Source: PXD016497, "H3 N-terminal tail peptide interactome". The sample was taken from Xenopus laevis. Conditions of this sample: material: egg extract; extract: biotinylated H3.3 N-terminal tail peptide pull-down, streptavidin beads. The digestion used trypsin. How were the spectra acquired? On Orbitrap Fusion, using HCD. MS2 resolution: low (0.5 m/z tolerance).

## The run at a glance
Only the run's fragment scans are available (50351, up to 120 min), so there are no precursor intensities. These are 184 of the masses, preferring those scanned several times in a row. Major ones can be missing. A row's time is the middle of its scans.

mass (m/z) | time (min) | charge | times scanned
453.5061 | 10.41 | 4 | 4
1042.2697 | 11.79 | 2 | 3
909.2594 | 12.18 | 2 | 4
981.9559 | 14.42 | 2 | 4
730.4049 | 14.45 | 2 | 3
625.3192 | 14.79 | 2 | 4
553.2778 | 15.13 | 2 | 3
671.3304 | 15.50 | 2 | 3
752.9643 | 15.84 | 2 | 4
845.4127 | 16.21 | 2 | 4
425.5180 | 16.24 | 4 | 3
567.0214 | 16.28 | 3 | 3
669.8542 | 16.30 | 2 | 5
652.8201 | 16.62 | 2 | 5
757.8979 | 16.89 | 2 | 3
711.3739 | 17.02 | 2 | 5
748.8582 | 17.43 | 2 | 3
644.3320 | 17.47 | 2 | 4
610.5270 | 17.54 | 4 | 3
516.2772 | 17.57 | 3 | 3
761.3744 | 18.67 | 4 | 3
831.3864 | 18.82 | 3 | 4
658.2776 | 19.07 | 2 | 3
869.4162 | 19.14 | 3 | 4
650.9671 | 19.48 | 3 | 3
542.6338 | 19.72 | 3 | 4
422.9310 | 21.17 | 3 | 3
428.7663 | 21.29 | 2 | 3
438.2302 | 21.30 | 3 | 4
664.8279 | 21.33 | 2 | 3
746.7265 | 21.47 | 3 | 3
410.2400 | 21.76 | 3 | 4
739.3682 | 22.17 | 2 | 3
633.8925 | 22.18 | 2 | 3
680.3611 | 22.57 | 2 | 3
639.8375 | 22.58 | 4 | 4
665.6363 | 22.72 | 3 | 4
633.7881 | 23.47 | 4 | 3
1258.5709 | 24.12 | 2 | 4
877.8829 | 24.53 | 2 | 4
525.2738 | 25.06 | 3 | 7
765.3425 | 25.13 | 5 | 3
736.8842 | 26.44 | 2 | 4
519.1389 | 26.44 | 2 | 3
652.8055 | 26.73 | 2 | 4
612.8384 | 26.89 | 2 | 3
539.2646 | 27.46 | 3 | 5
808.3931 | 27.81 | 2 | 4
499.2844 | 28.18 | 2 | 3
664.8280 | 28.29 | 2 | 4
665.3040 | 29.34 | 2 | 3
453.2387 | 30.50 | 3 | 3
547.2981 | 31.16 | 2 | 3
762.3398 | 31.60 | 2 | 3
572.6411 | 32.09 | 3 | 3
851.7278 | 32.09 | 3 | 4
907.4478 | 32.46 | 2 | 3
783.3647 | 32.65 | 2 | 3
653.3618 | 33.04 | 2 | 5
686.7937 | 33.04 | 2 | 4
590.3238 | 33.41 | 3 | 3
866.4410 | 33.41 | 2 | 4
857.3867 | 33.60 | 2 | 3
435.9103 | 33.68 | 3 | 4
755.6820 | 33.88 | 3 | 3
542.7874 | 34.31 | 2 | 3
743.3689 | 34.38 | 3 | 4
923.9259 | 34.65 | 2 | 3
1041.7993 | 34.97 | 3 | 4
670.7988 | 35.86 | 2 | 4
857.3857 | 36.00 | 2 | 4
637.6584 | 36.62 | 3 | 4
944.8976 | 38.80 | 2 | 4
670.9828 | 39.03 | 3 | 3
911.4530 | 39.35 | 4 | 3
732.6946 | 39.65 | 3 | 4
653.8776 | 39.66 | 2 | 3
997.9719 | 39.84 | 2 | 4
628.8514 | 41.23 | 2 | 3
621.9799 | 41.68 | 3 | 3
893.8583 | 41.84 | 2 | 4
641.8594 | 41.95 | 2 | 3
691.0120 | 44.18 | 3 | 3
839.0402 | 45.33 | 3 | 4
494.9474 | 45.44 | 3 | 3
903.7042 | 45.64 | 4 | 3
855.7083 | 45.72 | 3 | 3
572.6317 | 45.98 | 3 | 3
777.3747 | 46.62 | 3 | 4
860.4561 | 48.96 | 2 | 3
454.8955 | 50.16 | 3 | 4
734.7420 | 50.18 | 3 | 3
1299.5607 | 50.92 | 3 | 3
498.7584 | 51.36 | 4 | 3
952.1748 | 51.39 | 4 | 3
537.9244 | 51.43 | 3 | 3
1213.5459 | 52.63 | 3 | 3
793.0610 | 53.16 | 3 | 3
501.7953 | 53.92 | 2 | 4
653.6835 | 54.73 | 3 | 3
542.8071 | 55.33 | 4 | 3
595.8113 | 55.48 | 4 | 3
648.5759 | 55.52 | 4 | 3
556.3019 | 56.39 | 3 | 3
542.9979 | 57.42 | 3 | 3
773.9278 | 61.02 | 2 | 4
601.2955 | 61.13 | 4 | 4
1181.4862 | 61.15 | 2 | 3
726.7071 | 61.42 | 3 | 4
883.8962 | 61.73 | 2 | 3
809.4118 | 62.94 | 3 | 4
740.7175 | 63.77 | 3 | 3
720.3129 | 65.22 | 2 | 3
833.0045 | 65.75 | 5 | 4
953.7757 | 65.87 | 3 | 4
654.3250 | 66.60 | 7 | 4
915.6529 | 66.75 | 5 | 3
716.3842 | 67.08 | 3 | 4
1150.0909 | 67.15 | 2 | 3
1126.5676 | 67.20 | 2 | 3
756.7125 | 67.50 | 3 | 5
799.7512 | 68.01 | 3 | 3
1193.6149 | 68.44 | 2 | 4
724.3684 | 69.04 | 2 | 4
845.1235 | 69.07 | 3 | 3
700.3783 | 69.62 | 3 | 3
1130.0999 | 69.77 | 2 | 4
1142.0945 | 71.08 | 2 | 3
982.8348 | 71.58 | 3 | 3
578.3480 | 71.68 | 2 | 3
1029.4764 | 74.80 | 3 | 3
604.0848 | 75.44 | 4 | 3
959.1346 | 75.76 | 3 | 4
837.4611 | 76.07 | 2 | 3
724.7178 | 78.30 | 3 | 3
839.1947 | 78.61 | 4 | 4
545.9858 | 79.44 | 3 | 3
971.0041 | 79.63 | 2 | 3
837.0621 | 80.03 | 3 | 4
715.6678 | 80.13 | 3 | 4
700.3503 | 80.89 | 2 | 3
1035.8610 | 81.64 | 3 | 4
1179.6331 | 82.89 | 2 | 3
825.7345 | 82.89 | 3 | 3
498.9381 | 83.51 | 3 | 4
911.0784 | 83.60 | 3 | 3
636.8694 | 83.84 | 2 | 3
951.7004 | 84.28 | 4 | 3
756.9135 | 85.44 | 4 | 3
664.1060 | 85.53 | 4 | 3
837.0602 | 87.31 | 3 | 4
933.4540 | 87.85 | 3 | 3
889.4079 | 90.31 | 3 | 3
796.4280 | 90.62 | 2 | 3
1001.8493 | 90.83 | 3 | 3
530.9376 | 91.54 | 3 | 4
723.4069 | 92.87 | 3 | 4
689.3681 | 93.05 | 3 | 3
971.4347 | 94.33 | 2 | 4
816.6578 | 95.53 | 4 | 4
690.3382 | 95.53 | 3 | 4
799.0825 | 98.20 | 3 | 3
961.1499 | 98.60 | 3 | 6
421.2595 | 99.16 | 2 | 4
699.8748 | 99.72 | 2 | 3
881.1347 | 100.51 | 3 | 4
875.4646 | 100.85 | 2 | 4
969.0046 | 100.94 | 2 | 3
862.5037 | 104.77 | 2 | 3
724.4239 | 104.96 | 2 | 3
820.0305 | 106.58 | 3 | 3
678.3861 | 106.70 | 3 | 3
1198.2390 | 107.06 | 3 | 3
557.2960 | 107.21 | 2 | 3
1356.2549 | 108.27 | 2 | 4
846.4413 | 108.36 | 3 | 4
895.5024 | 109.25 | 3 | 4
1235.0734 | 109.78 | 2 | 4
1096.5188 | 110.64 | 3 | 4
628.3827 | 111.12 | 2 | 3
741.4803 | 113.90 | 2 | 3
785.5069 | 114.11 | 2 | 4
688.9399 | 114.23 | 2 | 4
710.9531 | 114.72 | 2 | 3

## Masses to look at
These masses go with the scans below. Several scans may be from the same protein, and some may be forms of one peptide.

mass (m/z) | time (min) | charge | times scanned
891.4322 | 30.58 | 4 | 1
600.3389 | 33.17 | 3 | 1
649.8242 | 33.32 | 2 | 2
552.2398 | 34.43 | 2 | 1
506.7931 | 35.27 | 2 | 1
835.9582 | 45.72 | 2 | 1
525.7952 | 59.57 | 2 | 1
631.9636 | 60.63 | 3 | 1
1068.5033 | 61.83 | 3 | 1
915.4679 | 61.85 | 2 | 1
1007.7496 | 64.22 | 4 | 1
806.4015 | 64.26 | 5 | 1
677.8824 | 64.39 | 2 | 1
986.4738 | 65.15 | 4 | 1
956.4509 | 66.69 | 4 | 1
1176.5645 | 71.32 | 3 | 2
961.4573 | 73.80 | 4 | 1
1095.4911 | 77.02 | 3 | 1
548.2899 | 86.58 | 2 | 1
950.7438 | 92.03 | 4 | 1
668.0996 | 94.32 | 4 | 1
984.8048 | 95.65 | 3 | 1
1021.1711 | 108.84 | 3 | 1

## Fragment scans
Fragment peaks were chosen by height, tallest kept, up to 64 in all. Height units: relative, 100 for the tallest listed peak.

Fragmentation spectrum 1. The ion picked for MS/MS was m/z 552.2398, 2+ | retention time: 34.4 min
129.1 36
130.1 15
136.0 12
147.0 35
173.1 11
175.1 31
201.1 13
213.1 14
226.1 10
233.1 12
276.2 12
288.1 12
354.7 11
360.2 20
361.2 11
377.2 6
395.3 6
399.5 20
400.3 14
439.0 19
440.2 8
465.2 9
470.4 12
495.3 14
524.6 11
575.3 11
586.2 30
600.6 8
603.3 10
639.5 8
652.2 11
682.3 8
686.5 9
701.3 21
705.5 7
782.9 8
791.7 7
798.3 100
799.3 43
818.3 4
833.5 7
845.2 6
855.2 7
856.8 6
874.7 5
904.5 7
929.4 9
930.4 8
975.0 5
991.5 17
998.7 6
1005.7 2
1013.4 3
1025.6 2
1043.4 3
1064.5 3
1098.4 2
Ions assigned: 276.2 is y2 +EK | 586.2 is y4 +FY | 701.3 is y5 +D | 798.3 is y6 +P | 929.4 is y7 +M | 465.2 is y7++ | 175.1 is b2 +SS | 129.1 is y1-H2O | 288.1 is b3-H2O | 147.0 is y1 or a2 | 136.0 is immonium Y | 799.3 is y6 M+1
Proposed peptides:
* SSMPDFYEK, 99%

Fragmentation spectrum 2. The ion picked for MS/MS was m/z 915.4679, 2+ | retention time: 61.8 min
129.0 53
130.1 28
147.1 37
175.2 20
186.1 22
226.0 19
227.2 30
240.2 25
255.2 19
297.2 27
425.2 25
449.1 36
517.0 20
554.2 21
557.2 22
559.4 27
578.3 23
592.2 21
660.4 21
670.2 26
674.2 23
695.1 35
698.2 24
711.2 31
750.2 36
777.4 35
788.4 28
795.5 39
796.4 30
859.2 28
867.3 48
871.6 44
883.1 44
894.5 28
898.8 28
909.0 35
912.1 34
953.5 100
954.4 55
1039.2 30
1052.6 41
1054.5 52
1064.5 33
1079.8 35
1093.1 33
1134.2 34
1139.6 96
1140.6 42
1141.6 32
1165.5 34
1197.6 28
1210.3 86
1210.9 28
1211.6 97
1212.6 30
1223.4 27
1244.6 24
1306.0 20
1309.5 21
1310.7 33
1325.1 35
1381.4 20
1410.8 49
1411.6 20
Ions assigned: 175.2 is y1 +R | 425.2 is y3 +LH | 795.5 is y6 +PSW | 953.5 is y8 +SA | 1052.6 is y9 +V | 1139.6 is y10 +S | 1410.8 is y13 +TVA | 186.1 is b2 +AN | 255.2 is b3-H2O | 674.2 is b7-NH3 | 592.2 is a6 | 954.4 is y8 M+1 | 1140.6 is y10 M+1 | 1411.6 is y13 M+1
Proposed peptides:
* ANSFTVASVSAPSWLHR, 99%

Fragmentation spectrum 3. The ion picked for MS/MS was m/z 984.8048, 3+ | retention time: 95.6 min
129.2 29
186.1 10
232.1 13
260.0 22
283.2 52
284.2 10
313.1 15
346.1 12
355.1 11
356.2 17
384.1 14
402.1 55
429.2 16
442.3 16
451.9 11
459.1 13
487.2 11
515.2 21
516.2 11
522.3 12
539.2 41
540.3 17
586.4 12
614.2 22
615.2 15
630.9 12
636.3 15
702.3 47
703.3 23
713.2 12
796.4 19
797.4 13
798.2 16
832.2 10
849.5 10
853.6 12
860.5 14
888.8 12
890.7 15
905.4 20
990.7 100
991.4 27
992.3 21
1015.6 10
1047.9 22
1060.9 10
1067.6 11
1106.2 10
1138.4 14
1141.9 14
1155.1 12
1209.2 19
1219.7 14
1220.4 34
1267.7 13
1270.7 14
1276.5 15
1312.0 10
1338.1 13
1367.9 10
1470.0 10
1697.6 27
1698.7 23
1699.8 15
Ions assigned: 232.1 is y2 +GR | 442.3 is y4 +PL | 539.2 is y5 +P | 702.3 is y6 +Y | 1138.4 is y10 | 1697.6 is y15 | 849.5 is y15++ | 990.7 is y18++ +PGK | 1219.7 is y22++ | 1276.5 is y23++ +I | 1312.0 is y24++ +A | 260.0 is b3 +SGD | 402.1 is b5 +AA | 515.2 is b6 +I | 614.2 is b7 +V | 522.3 is y5-NH3 | 1338.1 is y25-H2O++ | 313.1 is b4-H2O | 384.1 is b5-H2O | 487.2 is b10++ or a6 | 540.3 is y5 M+1 | 703.3 is y6 M+1 | 1698.7 is y15 M+1
Proposed peptides:
* SGDAAIVDMIPGKPMCVESFSDYPPLGR, 98%

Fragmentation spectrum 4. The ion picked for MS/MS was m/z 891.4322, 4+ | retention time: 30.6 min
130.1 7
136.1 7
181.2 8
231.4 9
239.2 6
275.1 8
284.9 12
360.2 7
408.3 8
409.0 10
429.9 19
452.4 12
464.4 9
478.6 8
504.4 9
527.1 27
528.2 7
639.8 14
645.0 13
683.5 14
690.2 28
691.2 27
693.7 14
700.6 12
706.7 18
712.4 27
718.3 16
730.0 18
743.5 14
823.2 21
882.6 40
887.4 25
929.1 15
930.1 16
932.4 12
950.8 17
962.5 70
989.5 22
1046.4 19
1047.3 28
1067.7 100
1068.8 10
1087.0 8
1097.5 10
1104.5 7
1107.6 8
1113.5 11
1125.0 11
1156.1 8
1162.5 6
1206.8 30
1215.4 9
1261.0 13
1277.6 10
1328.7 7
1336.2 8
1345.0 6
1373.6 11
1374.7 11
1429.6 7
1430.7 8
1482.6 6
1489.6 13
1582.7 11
Ions assigned: 1206.8 is y11 | 1277.6 is y12 +A | 743.5 is y14++ +HA | 1582.7 is y15 +P | 962.5 is y19++ | 1067.7 is y21++ +PL | 1125.0 is y22++ +N | 1345.0 is y28++ | 527.1 is b5 | 690.2 is b6 +Y | 932.4 is b9 +GQG | 989.5 is b10 +G | 1046.4 is b11 +G | 1429.6 is b15 | 1489.6 is b31++ | 130.1 is y1-NH3 | 528.2 is b5 M+1
Proposed peptides:
* NRNAAYGQGGGPDGNPLGGVQPHAAPGNESHPVLEK, 90%

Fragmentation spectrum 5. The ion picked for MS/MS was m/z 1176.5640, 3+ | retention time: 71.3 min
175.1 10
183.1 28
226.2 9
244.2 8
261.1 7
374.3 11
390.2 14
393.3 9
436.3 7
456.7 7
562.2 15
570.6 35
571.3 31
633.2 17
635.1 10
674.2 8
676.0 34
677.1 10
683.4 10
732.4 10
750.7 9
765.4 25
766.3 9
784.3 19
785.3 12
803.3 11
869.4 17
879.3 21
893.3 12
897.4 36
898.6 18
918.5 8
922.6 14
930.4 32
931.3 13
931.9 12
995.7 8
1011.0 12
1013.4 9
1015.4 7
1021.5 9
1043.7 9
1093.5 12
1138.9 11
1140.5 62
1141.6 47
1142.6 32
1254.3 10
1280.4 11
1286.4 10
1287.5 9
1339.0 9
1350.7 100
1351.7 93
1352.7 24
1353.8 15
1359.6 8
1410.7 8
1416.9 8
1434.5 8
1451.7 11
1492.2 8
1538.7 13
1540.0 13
Ions assigned: 175.1 is y1 +R | 374.3 is y3 +QA | 674.2 is y6 +NSV | 930.4 is y8 +QQ | 1140.5 is y10 +PI | 1350.7 is y12 +PL | 676.0 is y12++ | 1451.7 is y13 +T | 1538.7 is y14 +S | 683.4 is b6 | 784.3 is b7 +T | 897.4 is b8 +L | 765.4 is b13++ | 995.7 is b17++ | 456.7 is y8-H2O++ | 879.3 is b8-H2O | 869.4 is a8 | 898.6 is b8 M+1 | 931.3 is y8 M+1 | 1141.6 is y10 M+1 | 1351.7 is y12 M+1
Proposed peptides:
* MTAIHETLPYENEMEAESTPLPIQQNSVQAR, 99%

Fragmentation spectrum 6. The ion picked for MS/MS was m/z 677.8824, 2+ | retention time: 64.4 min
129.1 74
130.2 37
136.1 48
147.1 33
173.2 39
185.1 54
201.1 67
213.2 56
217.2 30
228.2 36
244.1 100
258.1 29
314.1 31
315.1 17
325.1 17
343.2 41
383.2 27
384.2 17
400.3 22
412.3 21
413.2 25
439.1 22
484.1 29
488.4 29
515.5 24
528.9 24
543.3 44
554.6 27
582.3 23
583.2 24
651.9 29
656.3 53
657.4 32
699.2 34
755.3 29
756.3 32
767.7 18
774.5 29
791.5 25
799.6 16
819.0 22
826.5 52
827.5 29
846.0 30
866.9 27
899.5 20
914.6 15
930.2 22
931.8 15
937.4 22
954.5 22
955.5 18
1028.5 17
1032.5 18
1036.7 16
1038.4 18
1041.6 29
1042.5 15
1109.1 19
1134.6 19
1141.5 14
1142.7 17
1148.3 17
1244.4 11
Ions assigned: 147.1 is y1 +K | 244.1 is y2 +P | 343.2 is y3 +V | 543.3 is y5 +AE | 656.3 is y6 +L | 755.3 is y7 +V | 826.5 is y8 +A | 954.5 is y9 +Q | 1041.6 is y10 +S | 201.1 is b2 +EA | 314.1 is b3 +L | 129.1 is y1-H2O | 325.1 is y3-H2O | 383.2 is b4-H2O | 582.3 is b6-H2O | 173.2 is a2 | 827.5 is y8 M+1 | 1042.5 is y10 M+1
Proposed peptides:
* EALSQAVLAEVPK, 99%

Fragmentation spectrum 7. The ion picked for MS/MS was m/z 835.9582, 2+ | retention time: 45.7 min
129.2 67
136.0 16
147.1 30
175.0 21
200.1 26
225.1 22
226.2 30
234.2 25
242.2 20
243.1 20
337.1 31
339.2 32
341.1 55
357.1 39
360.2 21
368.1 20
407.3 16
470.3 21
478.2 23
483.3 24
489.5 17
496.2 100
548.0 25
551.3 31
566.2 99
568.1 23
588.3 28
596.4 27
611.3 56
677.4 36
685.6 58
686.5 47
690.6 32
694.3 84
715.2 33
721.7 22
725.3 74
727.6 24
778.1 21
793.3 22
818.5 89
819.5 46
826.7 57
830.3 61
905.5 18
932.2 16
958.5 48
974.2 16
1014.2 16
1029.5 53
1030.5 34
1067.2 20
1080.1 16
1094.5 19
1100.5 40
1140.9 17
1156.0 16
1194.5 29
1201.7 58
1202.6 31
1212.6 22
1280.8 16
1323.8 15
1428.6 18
Ions assigned: 175.0 is y1 +R | 360.2 is y4 +GAG | 588.3 is y6 +EV | 830.3 is y8 +EI | 958.5 is y9 +K | 1029.5 is y10 +A | 1100.5 is y11 +A | 1201.7 is y12 +T | 1428.6 is y14 +NI | 243.1 is b2 +EL | 357.1 is b3 +N | 470.3 is b4 +I | 1212.6 is b11 | 225.1 is b2-H2O | 339.2 is b3-H2O | 1194.5 is b11-H2O | 826.7 is prec-H2O++ | 1030.5 is y10 M+1 | 1202.6 is y12 M+1
Proposed peptides:
* ELNITAAKEIEVGAGR, 99%

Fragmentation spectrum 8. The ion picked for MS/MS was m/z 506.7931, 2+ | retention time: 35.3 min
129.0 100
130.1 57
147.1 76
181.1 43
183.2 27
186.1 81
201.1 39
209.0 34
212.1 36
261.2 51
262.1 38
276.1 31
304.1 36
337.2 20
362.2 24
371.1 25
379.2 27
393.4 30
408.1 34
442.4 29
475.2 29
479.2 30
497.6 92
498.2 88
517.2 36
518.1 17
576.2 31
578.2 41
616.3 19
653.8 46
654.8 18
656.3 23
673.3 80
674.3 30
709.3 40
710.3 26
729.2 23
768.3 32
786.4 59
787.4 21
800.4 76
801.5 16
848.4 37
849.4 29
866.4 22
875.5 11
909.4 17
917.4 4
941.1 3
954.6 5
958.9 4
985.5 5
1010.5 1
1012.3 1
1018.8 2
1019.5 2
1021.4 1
Ions assigned: none made
Proposed peptides: no peptide assigned

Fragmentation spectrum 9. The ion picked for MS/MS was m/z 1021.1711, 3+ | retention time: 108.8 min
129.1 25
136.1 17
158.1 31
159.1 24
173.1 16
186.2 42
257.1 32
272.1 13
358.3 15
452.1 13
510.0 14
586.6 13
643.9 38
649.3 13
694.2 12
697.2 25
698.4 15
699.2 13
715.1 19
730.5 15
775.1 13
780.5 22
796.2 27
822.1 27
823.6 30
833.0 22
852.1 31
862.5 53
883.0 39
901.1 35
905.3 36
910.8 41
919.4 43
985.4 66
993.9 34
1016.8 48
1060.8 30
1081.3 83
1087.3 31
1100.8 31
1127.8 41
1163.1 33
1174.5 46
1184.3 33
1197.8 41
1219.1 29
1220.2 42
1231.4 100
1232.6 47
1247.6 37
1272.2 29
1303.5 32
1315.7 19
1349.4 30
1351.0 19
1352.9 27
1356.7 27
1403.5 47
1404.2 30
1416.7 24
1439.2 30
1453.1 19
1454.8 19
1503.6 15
Ions assigned: 649.3 is y5 | 1231.4 is y11 | 1416.7 is y13 +GK | 1503.6 is y14 +S | 1016.8 is y19++ | 1081.3 is y20++ +E | 1174.5 is y21++ +W | 1352.9 is y24++ +EDL | 1403.5 is y25++ +T | 186.2 is b2 +NA | 257.1 is b3 +A | 715.1 is b7 | 901.1 is b8 +W | 823.6 is b15++ | 697.2 is b7-H2O | 158.1 is a2 | 129.1 is y1-H2O or b3++ | 358.3 is b4 or b7++ | 852.1 is y16++ or b16++ | 1232.6 is y11 M+1
Proposed peptides:
* NAATEDLWESLEQASGKPIAAVMNTWTK, 90%

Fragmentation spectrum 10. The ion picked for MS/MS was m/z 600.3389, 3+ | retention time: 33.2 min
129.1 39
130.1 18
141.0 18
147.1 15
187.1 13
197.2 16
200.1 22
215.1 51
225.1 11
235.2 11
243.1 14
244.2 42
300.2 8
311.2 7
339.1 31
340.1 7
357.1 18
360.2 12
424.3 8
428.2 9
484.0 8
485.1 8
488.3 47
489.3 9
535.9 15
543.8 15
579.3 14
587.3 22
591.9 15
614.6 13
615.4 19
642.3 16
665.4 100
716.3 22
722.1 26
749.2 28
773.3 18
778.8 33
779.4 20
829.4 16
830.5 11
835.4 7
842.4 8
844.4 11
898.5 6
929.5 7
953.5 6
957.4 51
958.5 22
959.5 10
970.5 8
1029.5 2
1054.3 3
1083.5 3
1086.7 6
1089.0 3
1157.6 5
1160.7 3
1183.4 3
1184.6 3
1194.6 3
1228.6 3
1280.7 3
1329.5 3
Compared with scan 7, the neutral mass is about 128.09 Da heavier. Shared peaks include that scan's b2 and b3. Shifted by that mass: that scan's y4 to 488.3 (y5 here), y6 to 716.3 (y7 here), y9 to 1086.7 (y10 here), y10 to 1157.6 (y11 here), y11 to 1228.6 (y12 here).
Ions assigned: 147.1 is y1 +K | 360.2 is y3 +GR | 488.3 is y5 +GA | 587.3 is y6 +V | 716.3 is y7 +E | 829.4 is y8 +I | 1086.7 is y10 +KE | 543.8 is y10++ | 1157.6 is y11 +A | 579.3 is y11++ | 1228.6 is y12 +A | 665.4 is y13++ +T | 722.1 is y14++ +I | 778.8 is y15++ +N | 835.4 is y16++ +L | 243.1 is b2 +EL | 357.1 is b3 +N | 642.3 is b6 +ITA | 970.5 is b9 +AKE | 1083.5 is b10 +I | 749.2 is b15++ | 129.1 is y1-H2O | 225.1 is b2-H2O | 339.1 is b3-H2O | 953.5 is b9-NH3 | 1194.6 is b11-H2O | 215.1 is a2 | 489.3 is y5 M+1 | 830.5 is y8 M+1
Proposed peptides:
* ELNITAAKEIEVGAGRK, 99%

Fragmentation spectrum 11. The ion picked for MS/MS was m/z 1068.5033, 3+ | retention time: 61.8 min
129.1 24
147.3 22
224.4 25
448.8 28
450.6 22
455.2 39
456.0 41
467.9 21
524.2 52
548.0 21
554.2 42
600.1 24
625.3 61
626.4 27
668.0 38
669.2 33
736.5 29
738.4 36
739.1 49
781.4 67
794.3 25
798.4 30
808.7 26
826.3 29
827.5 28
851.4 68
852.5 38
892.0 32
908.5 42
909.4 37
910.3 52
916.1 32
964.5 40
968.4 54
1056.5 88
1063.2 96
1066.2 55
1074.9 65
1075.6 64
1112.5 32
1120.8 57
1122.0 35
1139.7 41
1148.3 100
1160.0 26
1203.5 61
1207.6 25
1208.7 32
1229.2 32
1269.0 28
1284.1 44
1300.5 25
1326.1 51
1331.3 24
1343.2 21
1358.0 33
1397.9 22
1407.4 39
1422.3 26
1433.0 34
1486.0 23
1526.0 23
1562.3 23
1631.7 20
Ions assigned: 524.2 is y4 | 625.3 is y5 +T | 738.4 is y6 +I | 851.4 is y7 +I | 964.5 is y8 +I | 1207.6 is y10 +DQ | 968.4 is y16++ | 1074.9 is y18++ +PD | 1148.3 is y19++ +F | 808.7 is y20+++ +Q | 1269.0 is y21++ +I | 1326.1 is y22++ +N | 1433.0 is y24++ +DV | 554.2 is b5 | 781.4 is b7 +NI | 1120.8 is b19++ | 455.2 is b4 or b8++ | 1056.5 is b18++ or b9 | 626.4 is y5 M+1 | 852.5 is y7 M+1
Proposed peptides:
* SDHDVNIQFPDKNDENQDQIIITGYER, 99%

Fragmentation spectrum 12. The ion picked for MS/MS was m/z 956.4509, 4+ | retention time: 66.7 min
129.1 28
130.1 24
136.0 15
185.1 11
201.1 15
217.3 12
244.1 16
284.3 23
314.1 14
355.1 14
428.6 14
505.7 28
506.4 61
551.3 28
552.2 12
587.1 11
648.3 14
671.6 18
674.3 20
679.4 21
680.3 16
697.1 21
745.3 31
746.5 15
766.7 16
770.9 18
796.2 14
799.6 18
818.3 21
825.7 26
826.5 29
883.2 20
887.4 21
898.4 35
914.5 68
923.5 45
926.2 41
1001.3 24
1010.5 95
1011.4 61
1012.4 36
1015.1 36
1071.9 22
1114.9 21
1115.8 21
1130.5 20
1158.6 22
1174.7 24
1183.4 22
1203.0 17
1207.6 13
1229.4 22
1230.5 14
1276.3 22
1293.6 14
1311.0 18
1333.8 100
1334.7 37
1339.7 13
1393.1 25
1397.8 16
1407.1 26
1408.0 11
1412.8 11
Ions assigned: 284.3 is y2 +HK | 355.1 is y3 +A | 551.3 is y5 +PV | 679.4 is y7 +GA | 826.5 is y8 +F | 1010.5 is y10 +PS | 898.4 is y26+++ | 674.3 is b6 | 745.3 is b7 +A | 1015.1 is b19++ | 1407.1 is b26++ | 129.1 is y1-H2O | 1158.6 is b22-H2O++ or y22-H2O++ | 1397.8 is y27++ or b26-H2O++ | 552.2 is y5 M+1 | 746.5 is b7 M+1 | 1011.4 is y10 M+1
Proposed peptides:
* GFVVRDAPWTTGSNEKAPDMSSSEDFPSFGAPVAHK isolated at M+1, 40%
* GFVVRDAPWTTGSN(+0.98)EKAPDMSSSEDFPSFGAPVAHK, 15%
* none of these, 45%

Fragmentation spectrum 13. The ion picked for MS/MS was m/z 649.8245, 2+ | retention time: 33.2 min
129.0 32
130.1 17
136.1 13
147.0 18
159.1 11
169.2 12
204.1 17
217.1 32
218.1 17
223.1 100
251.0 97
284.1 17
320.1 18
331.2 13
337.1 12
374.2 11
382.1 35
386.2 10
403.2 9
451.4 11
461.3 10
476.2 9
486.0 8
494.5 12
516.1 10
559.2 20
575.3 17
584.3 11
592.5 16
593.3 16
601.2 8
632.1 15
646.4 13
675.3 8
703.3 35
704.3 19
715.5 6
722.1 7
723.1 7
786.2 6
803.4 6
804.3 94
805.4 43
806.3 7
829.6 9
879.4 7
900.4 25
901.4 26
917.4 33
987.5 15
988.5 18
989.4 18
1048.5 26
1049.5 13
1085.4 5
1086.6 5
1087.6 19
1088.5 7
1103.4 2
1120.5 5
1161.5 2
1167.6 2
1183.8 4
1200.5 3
Ions assigned: 147.0 is y1 +K | 204.1 is y2 +G | 374.2 is y4 +GI | 461.3 is y5 +S | 575.3 is y6 +N | 646.4 is y7 +A | 703.3 is y8 +G | 804.3 is y9 +T | 403.2 is y9++ | 917.4 is y10 +I | 1048.5 is y11 +M | 251.0 is b2 +SY | 382.1 is b3 +M | 129.0 is y1-H2O | 786.2 is y9-H2O | 900.4 is y10-NH3 | 223.1 is a2 | 136.1 is immonium Y | 704.3 is y8 M+1 | 805.4 is y9 M+1 | 1049.5 is y11 M+1
Proposed peptides:
* SYMITGANSGIGK, 99%

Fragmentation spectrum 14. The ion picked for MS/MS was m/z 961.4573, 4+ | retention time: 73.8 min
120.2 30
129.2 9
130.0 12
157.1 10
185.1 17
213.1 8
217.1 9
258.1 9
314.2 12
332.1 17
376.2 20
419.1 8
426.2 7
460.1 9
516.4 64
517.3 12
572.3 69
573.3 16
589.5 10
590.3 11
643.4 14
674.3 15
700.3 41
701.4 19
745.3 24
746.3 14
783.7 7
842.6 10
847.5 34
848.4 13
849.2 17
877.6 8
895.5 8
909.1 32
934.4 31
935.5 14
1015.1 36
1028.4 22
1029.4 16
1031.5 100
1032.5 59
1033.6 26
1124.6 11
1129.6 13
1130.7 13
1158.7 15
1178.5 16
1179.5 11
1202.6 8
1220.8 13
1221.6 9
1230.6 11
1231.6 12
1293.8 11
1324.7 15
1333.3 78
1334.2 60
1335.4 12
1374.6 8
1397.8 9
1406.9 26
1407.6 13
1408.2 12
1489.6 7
Ions assigned: 376.2 is y3 +TQK | 572.3 is y5 +PV | 643.4 is y6 +A | 700.3 is y7 +G | 847.5 is y8 +F | 934.4 is y9 +S | 1031.5 is y10 +P | 516.4 is y10++ | 1408.2 is y27++ | 674.3 is b6 | 745.3 is b7 +A | 1028.4 is b9 +PW | 1129.6 is b10 +T | 1230.6 is b11 +T | 1374.6 is b13 +GS | 909.1 is b17++ | 1015.1 is b19++ +PD | 1333.3 is b25++ | 1406.9 is b26++ +F | 130.0 is y1-NH3 | 258.1 is y2-NH3 | 1158.7 is b22-H2O++ | 1489.6 is b28-H2O++ | 842.6 is y16++ or b8 | 1178.5 is y11 or y22++ | 573.3 is y5 M+1 | 701.4 is y7 M+1 | 746.3 is b7 M+1 | 848.4 is y8 M+1 | 935.5 is y9 M+1 | 1029.4 is b9 M+1 | 1032.5 is y10 M+1
Proposed peptides:
* GFVVRDAPWTTGSNEKAPDMSSSEDFPSFGAPVTQK, 98%

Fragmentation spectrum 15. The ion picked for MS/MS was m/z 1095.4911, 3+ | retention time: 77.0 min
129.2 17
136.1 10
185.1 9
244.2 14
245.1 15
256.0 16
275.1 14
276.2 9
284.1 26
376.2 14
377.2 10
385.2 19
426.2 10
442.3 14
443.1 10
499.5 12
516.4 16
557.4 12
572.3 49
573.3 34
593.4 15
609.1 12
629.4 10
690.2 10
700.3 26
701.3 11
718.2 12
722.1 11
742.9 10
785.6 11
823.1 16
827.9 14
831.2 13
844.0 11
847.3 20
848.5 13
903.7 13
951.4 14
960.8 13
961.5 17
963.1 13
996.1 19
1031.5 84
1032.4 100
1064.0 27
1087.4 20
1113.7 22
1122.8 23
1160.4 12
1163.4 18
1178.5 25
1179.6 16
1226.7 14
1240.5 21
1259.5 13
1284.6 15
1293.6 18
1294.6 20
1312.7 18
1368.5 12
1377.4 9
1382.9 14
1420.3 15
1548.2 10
Compared with scan 14, this peptide measures about 558.35 Da lighter. Recurring here: that scan's y3, y5, y7, y8, y10 and y10++.
Ions assigned: 275.1 is y2 +QK | 376.2 is y3 +T | 572.3 is y5 +PV | 700.3 is y7 +GA | 847.3 is y8 +F | 1031.5 is y10 +PS | 516.4 is y10++ | 1178.5 is y11 +F | 1293.6 is y12 +D | 1113.7 is y21++ | 742.9 is y21+++ | 785.6 is y22+++ +E | 284.1 is b3 +DAP | 1240.5 is b12-H2O | 1312.7 is b25-H2O++ | 256.0 is a3 | 701.3 is y7 M+1 | 848.5 is y8 M+1 | 1179.6 is y11 M+1
Proposed peptides:
* DAPWTTGSNEKAPDMSSSEDFPSFGAPVTQK, 90%

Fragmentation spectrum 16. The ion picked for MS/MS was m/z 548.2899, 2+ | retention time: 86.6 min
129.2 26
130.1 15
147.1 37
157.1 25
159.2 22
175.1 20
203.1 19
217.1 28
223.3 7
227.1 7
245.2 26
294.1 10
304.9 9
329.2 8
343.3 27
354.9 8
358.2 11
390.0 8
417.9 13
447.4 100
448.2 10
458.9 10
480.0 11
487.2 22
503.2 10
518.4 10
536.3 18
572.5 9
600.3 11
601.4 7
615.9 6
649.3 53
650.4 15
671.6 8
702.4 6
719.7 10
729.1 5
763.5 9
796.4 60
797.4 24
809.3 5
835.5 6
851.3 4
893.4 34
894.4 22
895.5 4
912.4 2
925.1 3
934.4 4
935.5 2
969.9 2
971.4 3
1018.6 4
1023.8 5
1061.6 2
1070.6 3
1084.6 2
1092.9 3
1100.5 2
Ions assigned: 147.1 is y1 +K | 294.1 is y2 +F | 536.3 is y4 +EL | 649.3 is y5 +L | 796.4 is y6 +F | 893.4 is y7 +P | 447.4 is y7++ | 203.1 is b2 +SD | 129.2 is y1-H2O | 175.1 is a2 | 650.4 is y5 M+1 | 797.4 is y6 M+1 | 894.4 is y7 M+1
Proposed peptides:
* SDPFLELFK, 99%

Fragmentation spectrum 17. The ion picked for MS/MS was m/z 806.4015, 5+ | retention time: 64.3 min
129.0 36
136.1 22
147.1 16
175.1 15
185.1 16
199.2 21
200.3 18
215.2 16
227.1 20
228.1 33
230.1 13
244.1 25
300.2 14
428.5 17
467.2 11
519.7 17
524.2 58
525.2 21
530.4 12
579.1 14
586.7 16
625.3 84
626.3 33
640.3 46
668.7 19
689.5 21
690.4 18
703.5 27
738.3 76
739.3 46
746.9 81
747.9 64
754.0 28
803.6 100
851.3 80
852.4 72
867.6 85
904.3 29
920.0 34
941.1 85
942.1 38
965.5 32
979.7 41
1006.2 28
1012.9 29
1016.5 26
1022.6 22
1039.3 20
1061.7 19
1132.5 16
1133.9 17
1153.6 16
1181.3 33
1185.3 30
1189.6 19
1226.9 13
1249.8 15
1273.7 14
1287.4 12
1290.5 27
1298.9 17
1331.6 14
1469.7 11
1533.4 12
Compared with scan 11, this peptide measures about 824.48 Da heavier. Recurring here: that scan's y4, y5, y6 and y7.
Ions assigned: 175.1 is y1 +R | 467.2 is y3 +YE | 524.2 is y4 +G | 625.3 is y5 +T | 738.3 is y6 +I | 851.3 is y7 +I | 904.3 is y15++ | 129.0 is b2 +GA | 228.1 is b3 +V | 640.3 is b12++ | 746.9 is b14++ +VN | 803.6 is b15++ +I | 867.6 is b16++ +Q | 941.1 is b17++ +F | 1290.5 is b23++ | 979.7 is b26+++ +NQD | 1189.6 is y10-H2O | 136.1 is immonium Y | 525.2 is y4 M+1 | 626.3 is y5 M+1 | 739.3 is y6 M+1
Proposed peptides:
* GAVISQIRSDHDVNIQFPDKNDENQDQIIITGYER, 99%

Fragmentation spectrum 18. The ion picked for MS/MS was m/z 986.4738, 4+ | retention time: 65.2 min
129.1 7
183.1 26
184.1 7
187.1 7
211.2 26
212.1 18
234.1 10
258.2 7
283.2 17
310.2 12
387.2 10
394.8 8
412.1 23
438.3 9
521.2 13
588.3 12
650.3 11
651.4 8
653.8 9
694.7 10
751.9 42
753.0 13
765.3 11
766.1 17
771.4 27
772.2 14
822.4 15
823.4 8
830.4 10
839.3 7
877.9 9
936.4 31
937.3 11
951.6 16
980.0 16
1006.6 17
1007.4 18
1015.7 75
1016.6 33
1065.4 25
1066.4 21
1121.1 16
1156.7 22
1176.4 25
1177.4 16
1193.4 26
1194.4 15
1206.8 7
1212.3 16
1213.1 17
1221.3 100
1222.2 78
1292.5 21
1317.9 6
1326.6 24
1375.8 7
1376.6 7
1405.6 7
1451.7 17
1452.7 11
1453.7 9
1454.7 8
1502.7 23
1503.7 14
Ions assigned: 234.1 is y2 +SK | 521.2 is y5 +GTE | 650.3 is y6 +E | 765.3 is y7 +D | 822.4 is y8 +G | 936.4 is y9 +N | 1065.4 is y10 +E | 1193.4 is y11 +Q | 1292.5 is y12 +V | 1405.6 is y13 +L | 1502.7 is y14 +P | 751.9 is y14++ | 951.6 is b16++ | 980.0 is b17++ +G | 1015.7 is b18++ +A | 1121.1 is b20++ +PN | 1156.7 is b21++ +A | 771.4 is b21+++ | 1221.3 is b22++ +E | 1326.6 is b24++ +PL | 1375.8 is b25++ +V | 129.1 is y1-H2O | 1006.6 is b18-H2O++ | 1212.3 is b22-H2O++ | 823.4 is y8 M+1 | 937.3 is y9 M+1 | 1066.4 is y10 M+1 | 1194.4 is y11 M+1 | 1503.7 is y14 M+1
Proposed peptides:
* EFGVQIKFPDREETPQGAPNAEPLVQENGDEGTESK, 98%

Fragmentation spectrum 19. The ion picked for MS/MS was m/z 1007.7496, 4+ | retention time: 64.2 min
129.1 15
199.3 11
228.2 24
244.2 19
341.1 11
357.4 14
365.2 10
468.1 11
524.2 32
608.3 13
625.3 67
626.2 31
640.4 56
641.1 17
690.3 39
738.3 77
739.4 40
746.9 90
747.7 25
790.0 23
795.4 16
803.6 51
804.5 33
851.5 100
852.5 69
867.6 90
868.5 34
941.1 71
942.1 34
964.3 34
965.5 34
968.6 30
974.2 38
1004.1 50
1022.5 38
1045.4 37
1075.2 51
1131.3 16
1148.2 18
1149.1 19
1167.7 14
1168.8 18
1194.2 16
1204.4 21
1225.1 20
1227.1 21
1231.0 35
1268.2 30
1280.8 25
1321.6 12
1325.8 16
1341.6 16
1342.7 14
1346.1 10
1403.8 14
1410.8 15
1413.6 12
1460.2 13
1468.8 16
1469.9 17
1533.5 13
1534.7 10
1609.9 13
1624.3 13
The same neutral mass as scan 17, in a different charge state and at about the same time. Shared peaks include that scan's b14++, b15++, b16++, b17++, y4, y5, y6 and y7.
Ions assigned: 524.2 is y4 | 625.3 is y5 +T | 738.3 is y6 +I | 851.5 is y7 +I | 964.3 is y8 +I | 790.0 is y13++ | 968.6 is y16++ +KND | 1148.2 is y19++ +FPD | 1325.8 is y22++ +NIQ | 129.1 is b2 +GA | 228.2 is b3 +V | 341.1 is b4 +I | 640.4 is b12++ | 690.3 is b13++ +V | 746.9 is b14++ +N | 803.6 is b15++ +I | 867.6 is b16++ +Q | 941.1 is b17++ +F | 1468.8 is b26++ | 1022.5 is b27+++ +Q | 608.3 is y5-NH3 | 626.2 is y5 M+1 | 739.4 is y6 M+1 | 852.5 is y7 M+1
Proposed peptides:
* GAVISQIRSDHDVNIQFPDKNDENQDQIIITGYER, 99%

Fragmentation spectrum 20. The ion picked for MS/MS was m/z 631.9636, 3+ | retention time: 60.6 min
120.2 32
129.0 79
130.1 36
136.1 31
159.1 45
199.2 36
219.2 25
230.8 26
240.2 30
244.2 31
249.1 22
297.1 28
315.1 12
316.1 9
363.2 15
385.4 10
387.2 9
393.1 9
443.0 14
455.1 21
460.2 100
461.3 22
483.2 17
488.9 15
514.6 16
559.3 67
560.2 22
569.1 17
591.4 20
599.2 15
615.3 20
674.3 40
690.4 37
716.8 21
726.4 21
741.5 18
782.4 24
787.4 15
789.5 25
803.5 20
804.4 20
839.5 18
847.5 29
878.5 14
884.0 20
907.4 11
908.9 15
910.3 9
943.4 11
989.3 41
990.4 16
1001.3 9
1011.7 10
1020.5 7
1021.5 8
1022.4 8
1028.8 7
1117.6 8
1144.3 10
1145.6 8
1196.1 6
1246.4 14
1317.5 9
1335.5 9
Ions assigned: 363.2 is y3 +TSR | 460.2 is y4 +P | 230.8 is y4++ | 559.3 is y5 +V | 674.3 is y6 +D | 803.5 is y7 +E | 989.3 is y8 +W | 1117.6 is y9 +K | 1246.4 is y10 +E | 315.1 is b3 +EGQ | 1335.5 is b10 | 297.1 is b3-H2O | 483.2 is b4-H2O | 1317.5 is b10-H2O | 120.2 is immonium F | 159.1 is immonium W | 461.3 is y4 M+1 | 560.2 is y5 M+1 | 990.4 is y8 M+1
Proposed peptides:
* EGQWFEKWEDVPTSR, 99%

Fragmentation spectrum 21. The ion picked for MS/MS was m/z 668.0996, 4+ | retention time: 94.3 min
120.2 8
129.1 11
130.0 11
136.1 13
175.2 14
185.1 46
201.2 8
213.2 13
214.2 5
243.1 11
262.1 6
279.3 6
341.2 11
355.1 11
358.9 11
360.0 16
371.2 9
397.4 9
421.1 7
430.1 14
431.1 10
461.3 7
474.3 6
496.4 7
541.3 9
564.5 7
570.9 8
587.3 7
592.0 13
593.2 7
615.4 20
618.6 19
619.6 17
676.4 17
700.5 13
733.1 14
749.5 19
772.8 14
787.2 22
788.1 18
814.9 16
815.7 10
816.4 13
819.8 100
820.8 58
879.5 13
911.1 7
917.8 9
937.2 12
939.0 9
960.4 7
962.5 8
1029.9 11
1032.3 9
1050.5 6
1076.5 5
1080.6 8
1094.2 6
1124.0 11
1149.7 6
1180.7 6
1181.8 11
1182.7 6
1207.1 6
Ions assigned: 175.2 is y1 +R | 279.3 is y5++ | 676.4 is y12++ | 937.2 is y16++ | 1029.9 is y17++ +W | 1180.7 is y20++ +DGE | 819.8 is y21+++ +P | 213.2 is b2 +IV | 371.2 is y3-H2O | 733.1 is y13-H2O++ | 185.1 is a2 | 749.5 is y7-H2O or y19+++ | 879.5 is y15++ or y8-NH3 | 120.2 is immonium F
Proposed peptides:
* IVPDGEWDKFMDALREPLPATIR, 99%

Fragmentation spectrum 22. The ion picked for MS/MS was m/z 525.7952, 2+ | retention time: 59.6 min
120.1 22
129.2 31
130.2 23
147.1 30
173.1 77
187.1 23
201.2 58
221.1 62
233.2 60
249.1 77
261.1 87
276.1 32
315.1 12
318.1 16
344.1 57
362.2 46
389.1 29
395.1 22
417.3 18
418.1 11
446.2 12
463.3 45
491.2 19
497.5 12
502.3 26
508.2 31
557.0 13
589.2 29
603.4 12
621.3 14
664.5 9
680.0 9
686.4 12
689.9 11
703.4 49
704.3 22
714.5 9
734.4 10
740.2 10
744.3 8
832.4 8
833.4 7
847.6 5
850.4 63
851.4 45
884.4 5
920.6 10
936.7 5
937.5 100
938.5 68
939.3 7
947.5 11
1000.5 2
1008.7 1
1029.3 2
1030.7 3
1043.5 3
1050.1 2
Ions assigned: 147.1 is y1 +K | 276.1 is y2 +E | 389.1 is y3 +L | 502.3 is y4 +L | 589.2 is y5 +S | 703.4 is y6 +N | 850.4 is y7 +F | 937.5 is y8 +S | 201.2 is b2 +LS | 686.4 is y6-NH3 | 832.4 is y7-H2O | 173.1 is a2 | 120.1 is immonium F | 704.3 is y6 M+1 | 851.4 is y7 M+1 | 938.5 is y8 M+1
Proposed peptides:
* LSFNSLLEK, 99%

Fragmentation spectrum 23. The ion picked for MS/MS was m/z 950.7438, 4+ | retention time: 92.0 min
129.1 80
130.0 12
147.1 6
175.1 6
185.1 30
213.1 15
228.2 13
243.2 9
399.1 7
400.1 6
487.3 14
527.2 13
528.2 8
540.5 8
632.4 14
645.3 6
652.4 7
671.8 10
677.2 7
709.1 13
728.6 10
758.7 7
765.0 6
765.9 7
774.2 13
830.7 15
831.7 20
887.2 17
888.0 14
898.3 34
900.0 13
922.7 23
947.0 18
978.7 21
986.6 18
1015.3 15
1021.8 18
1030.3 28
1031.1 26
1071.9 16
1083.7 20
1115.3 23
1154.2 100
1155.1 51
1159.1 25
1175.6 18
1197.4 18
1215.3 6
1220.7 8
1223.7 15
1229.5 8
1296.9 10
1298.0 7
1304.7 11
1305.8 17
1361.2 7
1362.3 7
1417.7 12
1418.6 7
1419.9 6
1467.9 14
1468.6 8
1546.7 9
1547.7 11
Ions assigned: 175.1 is y1 +R | 487.3 is y4 +AQL | 728.6 is y6 +LK | 1175.6 is y10 | 1304.7 is y11 +E | 1417.7 is y12 +L | 1546.7 is y13 +E | 774.2 is y13++ | 830.7 is y14++ +L | 887.2 is y15++ +L | 922.7 is y16++ +A | 1030.3 is y18++ +SQ | 1115.3 is y20++ +GI | 1296.9 is y23++ +FES | 1361.2 is y24++ +E | 1154.2 is y31+++ | 213.1 is b2 +IV | 540.5 is b10++ | 185.1 is a2 | 978.7 is y26+++ or b18++ | 986.6 is y17++ or b27+++
Proposed peptides:
* IVKPN(+0.98)GEKPDEFESGISQALLELEMNSDLKAQLR, 55%
* IVKPNGEKPDEFESGISQALLELEMNSDLKAQLR isolated at M+1, 35%
* IVKPNGEKPDEFESGISQ(+0.98)ALLELEMNSDLKAQLR, 5%

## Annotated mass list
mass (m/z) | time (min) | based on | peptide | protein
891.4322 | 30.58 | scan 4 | NRNAAYGQGGGPDGNPLGGVQPHAAPGNESHPVLEK | ythdf1.S
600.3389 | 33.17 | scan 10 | ELNITAAKEIEVGAGRK | rps7
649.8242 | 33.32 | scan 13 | SYMITGANSGIGK | Dehydrogenase/reductase (SDR family) member 12 (A0A974DQB8)
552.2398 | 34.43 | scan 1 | SSMPDFYEK | Dehydrogenase/reductase (SDR family) member 12 (A0A974DQB8)
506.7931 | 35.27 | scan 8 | not assigned | -
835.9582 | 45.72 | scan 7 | ELNITAAKEIEVGAGR | rps7
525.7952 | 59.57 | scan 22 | LSFNSLLEK | a variant or close relative of prpf40a.S
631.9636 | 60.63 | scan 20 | EGQWFEKWEDVPTSR | nsun2
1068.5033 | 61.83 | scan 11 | SDHDVNIQFPDKNDENQDQIIITGYER | hdlbp.L
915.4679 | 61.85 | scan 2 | ANSFTVASVSAPSWLHR | a variant or close relative of hdlbp.L
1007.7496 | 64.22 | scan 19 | GAVISQIRSDHDVNIQFPDKNDENQDQIIITGYER | hdlbp.L
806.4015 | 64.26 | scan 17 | GAVISQIRSDHDVNIQFPDKNDENQDQIIITGYER | hdlbp.L
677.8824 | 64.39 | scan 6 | EALSQAVLAEVPK | a variant or close relative of cpne1.S
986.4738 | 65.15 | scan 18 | EFGVQIKFPDREETPQGAPNAEPLVQENGDEGTESK | a variant or close relative of hdlbp.L
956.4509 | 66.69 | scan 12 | GFVVRDAPWTTGSNEKAPDMSSSEDFPSFGAPVAHK isolated at M+1 (only a guess) | a variant or close relative of hdlbp.L, if the peptide is right
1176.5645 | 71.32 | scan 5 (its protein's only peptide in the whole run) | MTAIHETLPYENEMEAESTPLPIQQNSVQAR | kif2c (rests on one peptide)
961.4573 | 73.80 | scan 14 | GFVVRDAPWTTGSNEKAPDMSSSEDFPSFGAPVTQK | hdlbp.L
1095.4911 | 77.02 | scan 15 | DAPWTTGSNEKAPDMSSSEDFPSFGAPVTQK | hdlbp.L
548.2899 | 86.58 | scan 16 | SDPFLELFK | cpne1.S
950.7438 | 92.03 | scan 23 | IVKPN(+0.98)GEKPDEFESGISQALLELEMNSDLKAQLR (modification uncertain) | rps7
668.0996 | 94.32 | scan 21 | IVPDGEWDKFMDALREPLPATIR | nsun2
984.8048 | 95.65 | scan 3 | SGDAAIVDMIPGKPMCVESFSDYPPLGR | eef1as
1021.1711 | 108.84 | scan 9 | NAATEDLWESLEQASGKPIAAVMNTWTK | a variant or close relative of Aminopeptidase (A4IFW8)

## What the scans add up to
- Scans 1 and 13: 2 peptides of Dehydrogenase/reductase (SDR family) member 12 (XELAEV_18013669mg, A0A974DQB8). These scans cover residues 42-54 and 239-247 of its 323 residues.
- Scans 2, 11, 14, 15, 17, 18 and 19: 6 peptides of Vigilin (hdlbp.L, A0A1L8GAR0) or of its close relatives. Scan 12 may belong here too.
- Scans 6 and 16: 2 peptides of Copine-3 (cpne1.S, Q6INK1) or of its close relatives.
- Scans 7, 10 and 23: 3 peptides of Small ribosomal subunit protein eS7 (rps7, P02362). These scans cover residues 8-58 of its 194 residues.
- Scans 20 and 21: 2 peptides of RNA cytosine-C(5)-methyltransferase NSUN2 (nsun2, Q4V7N2). These scans cover residues 55-77 and 368-382 of its 698 residues.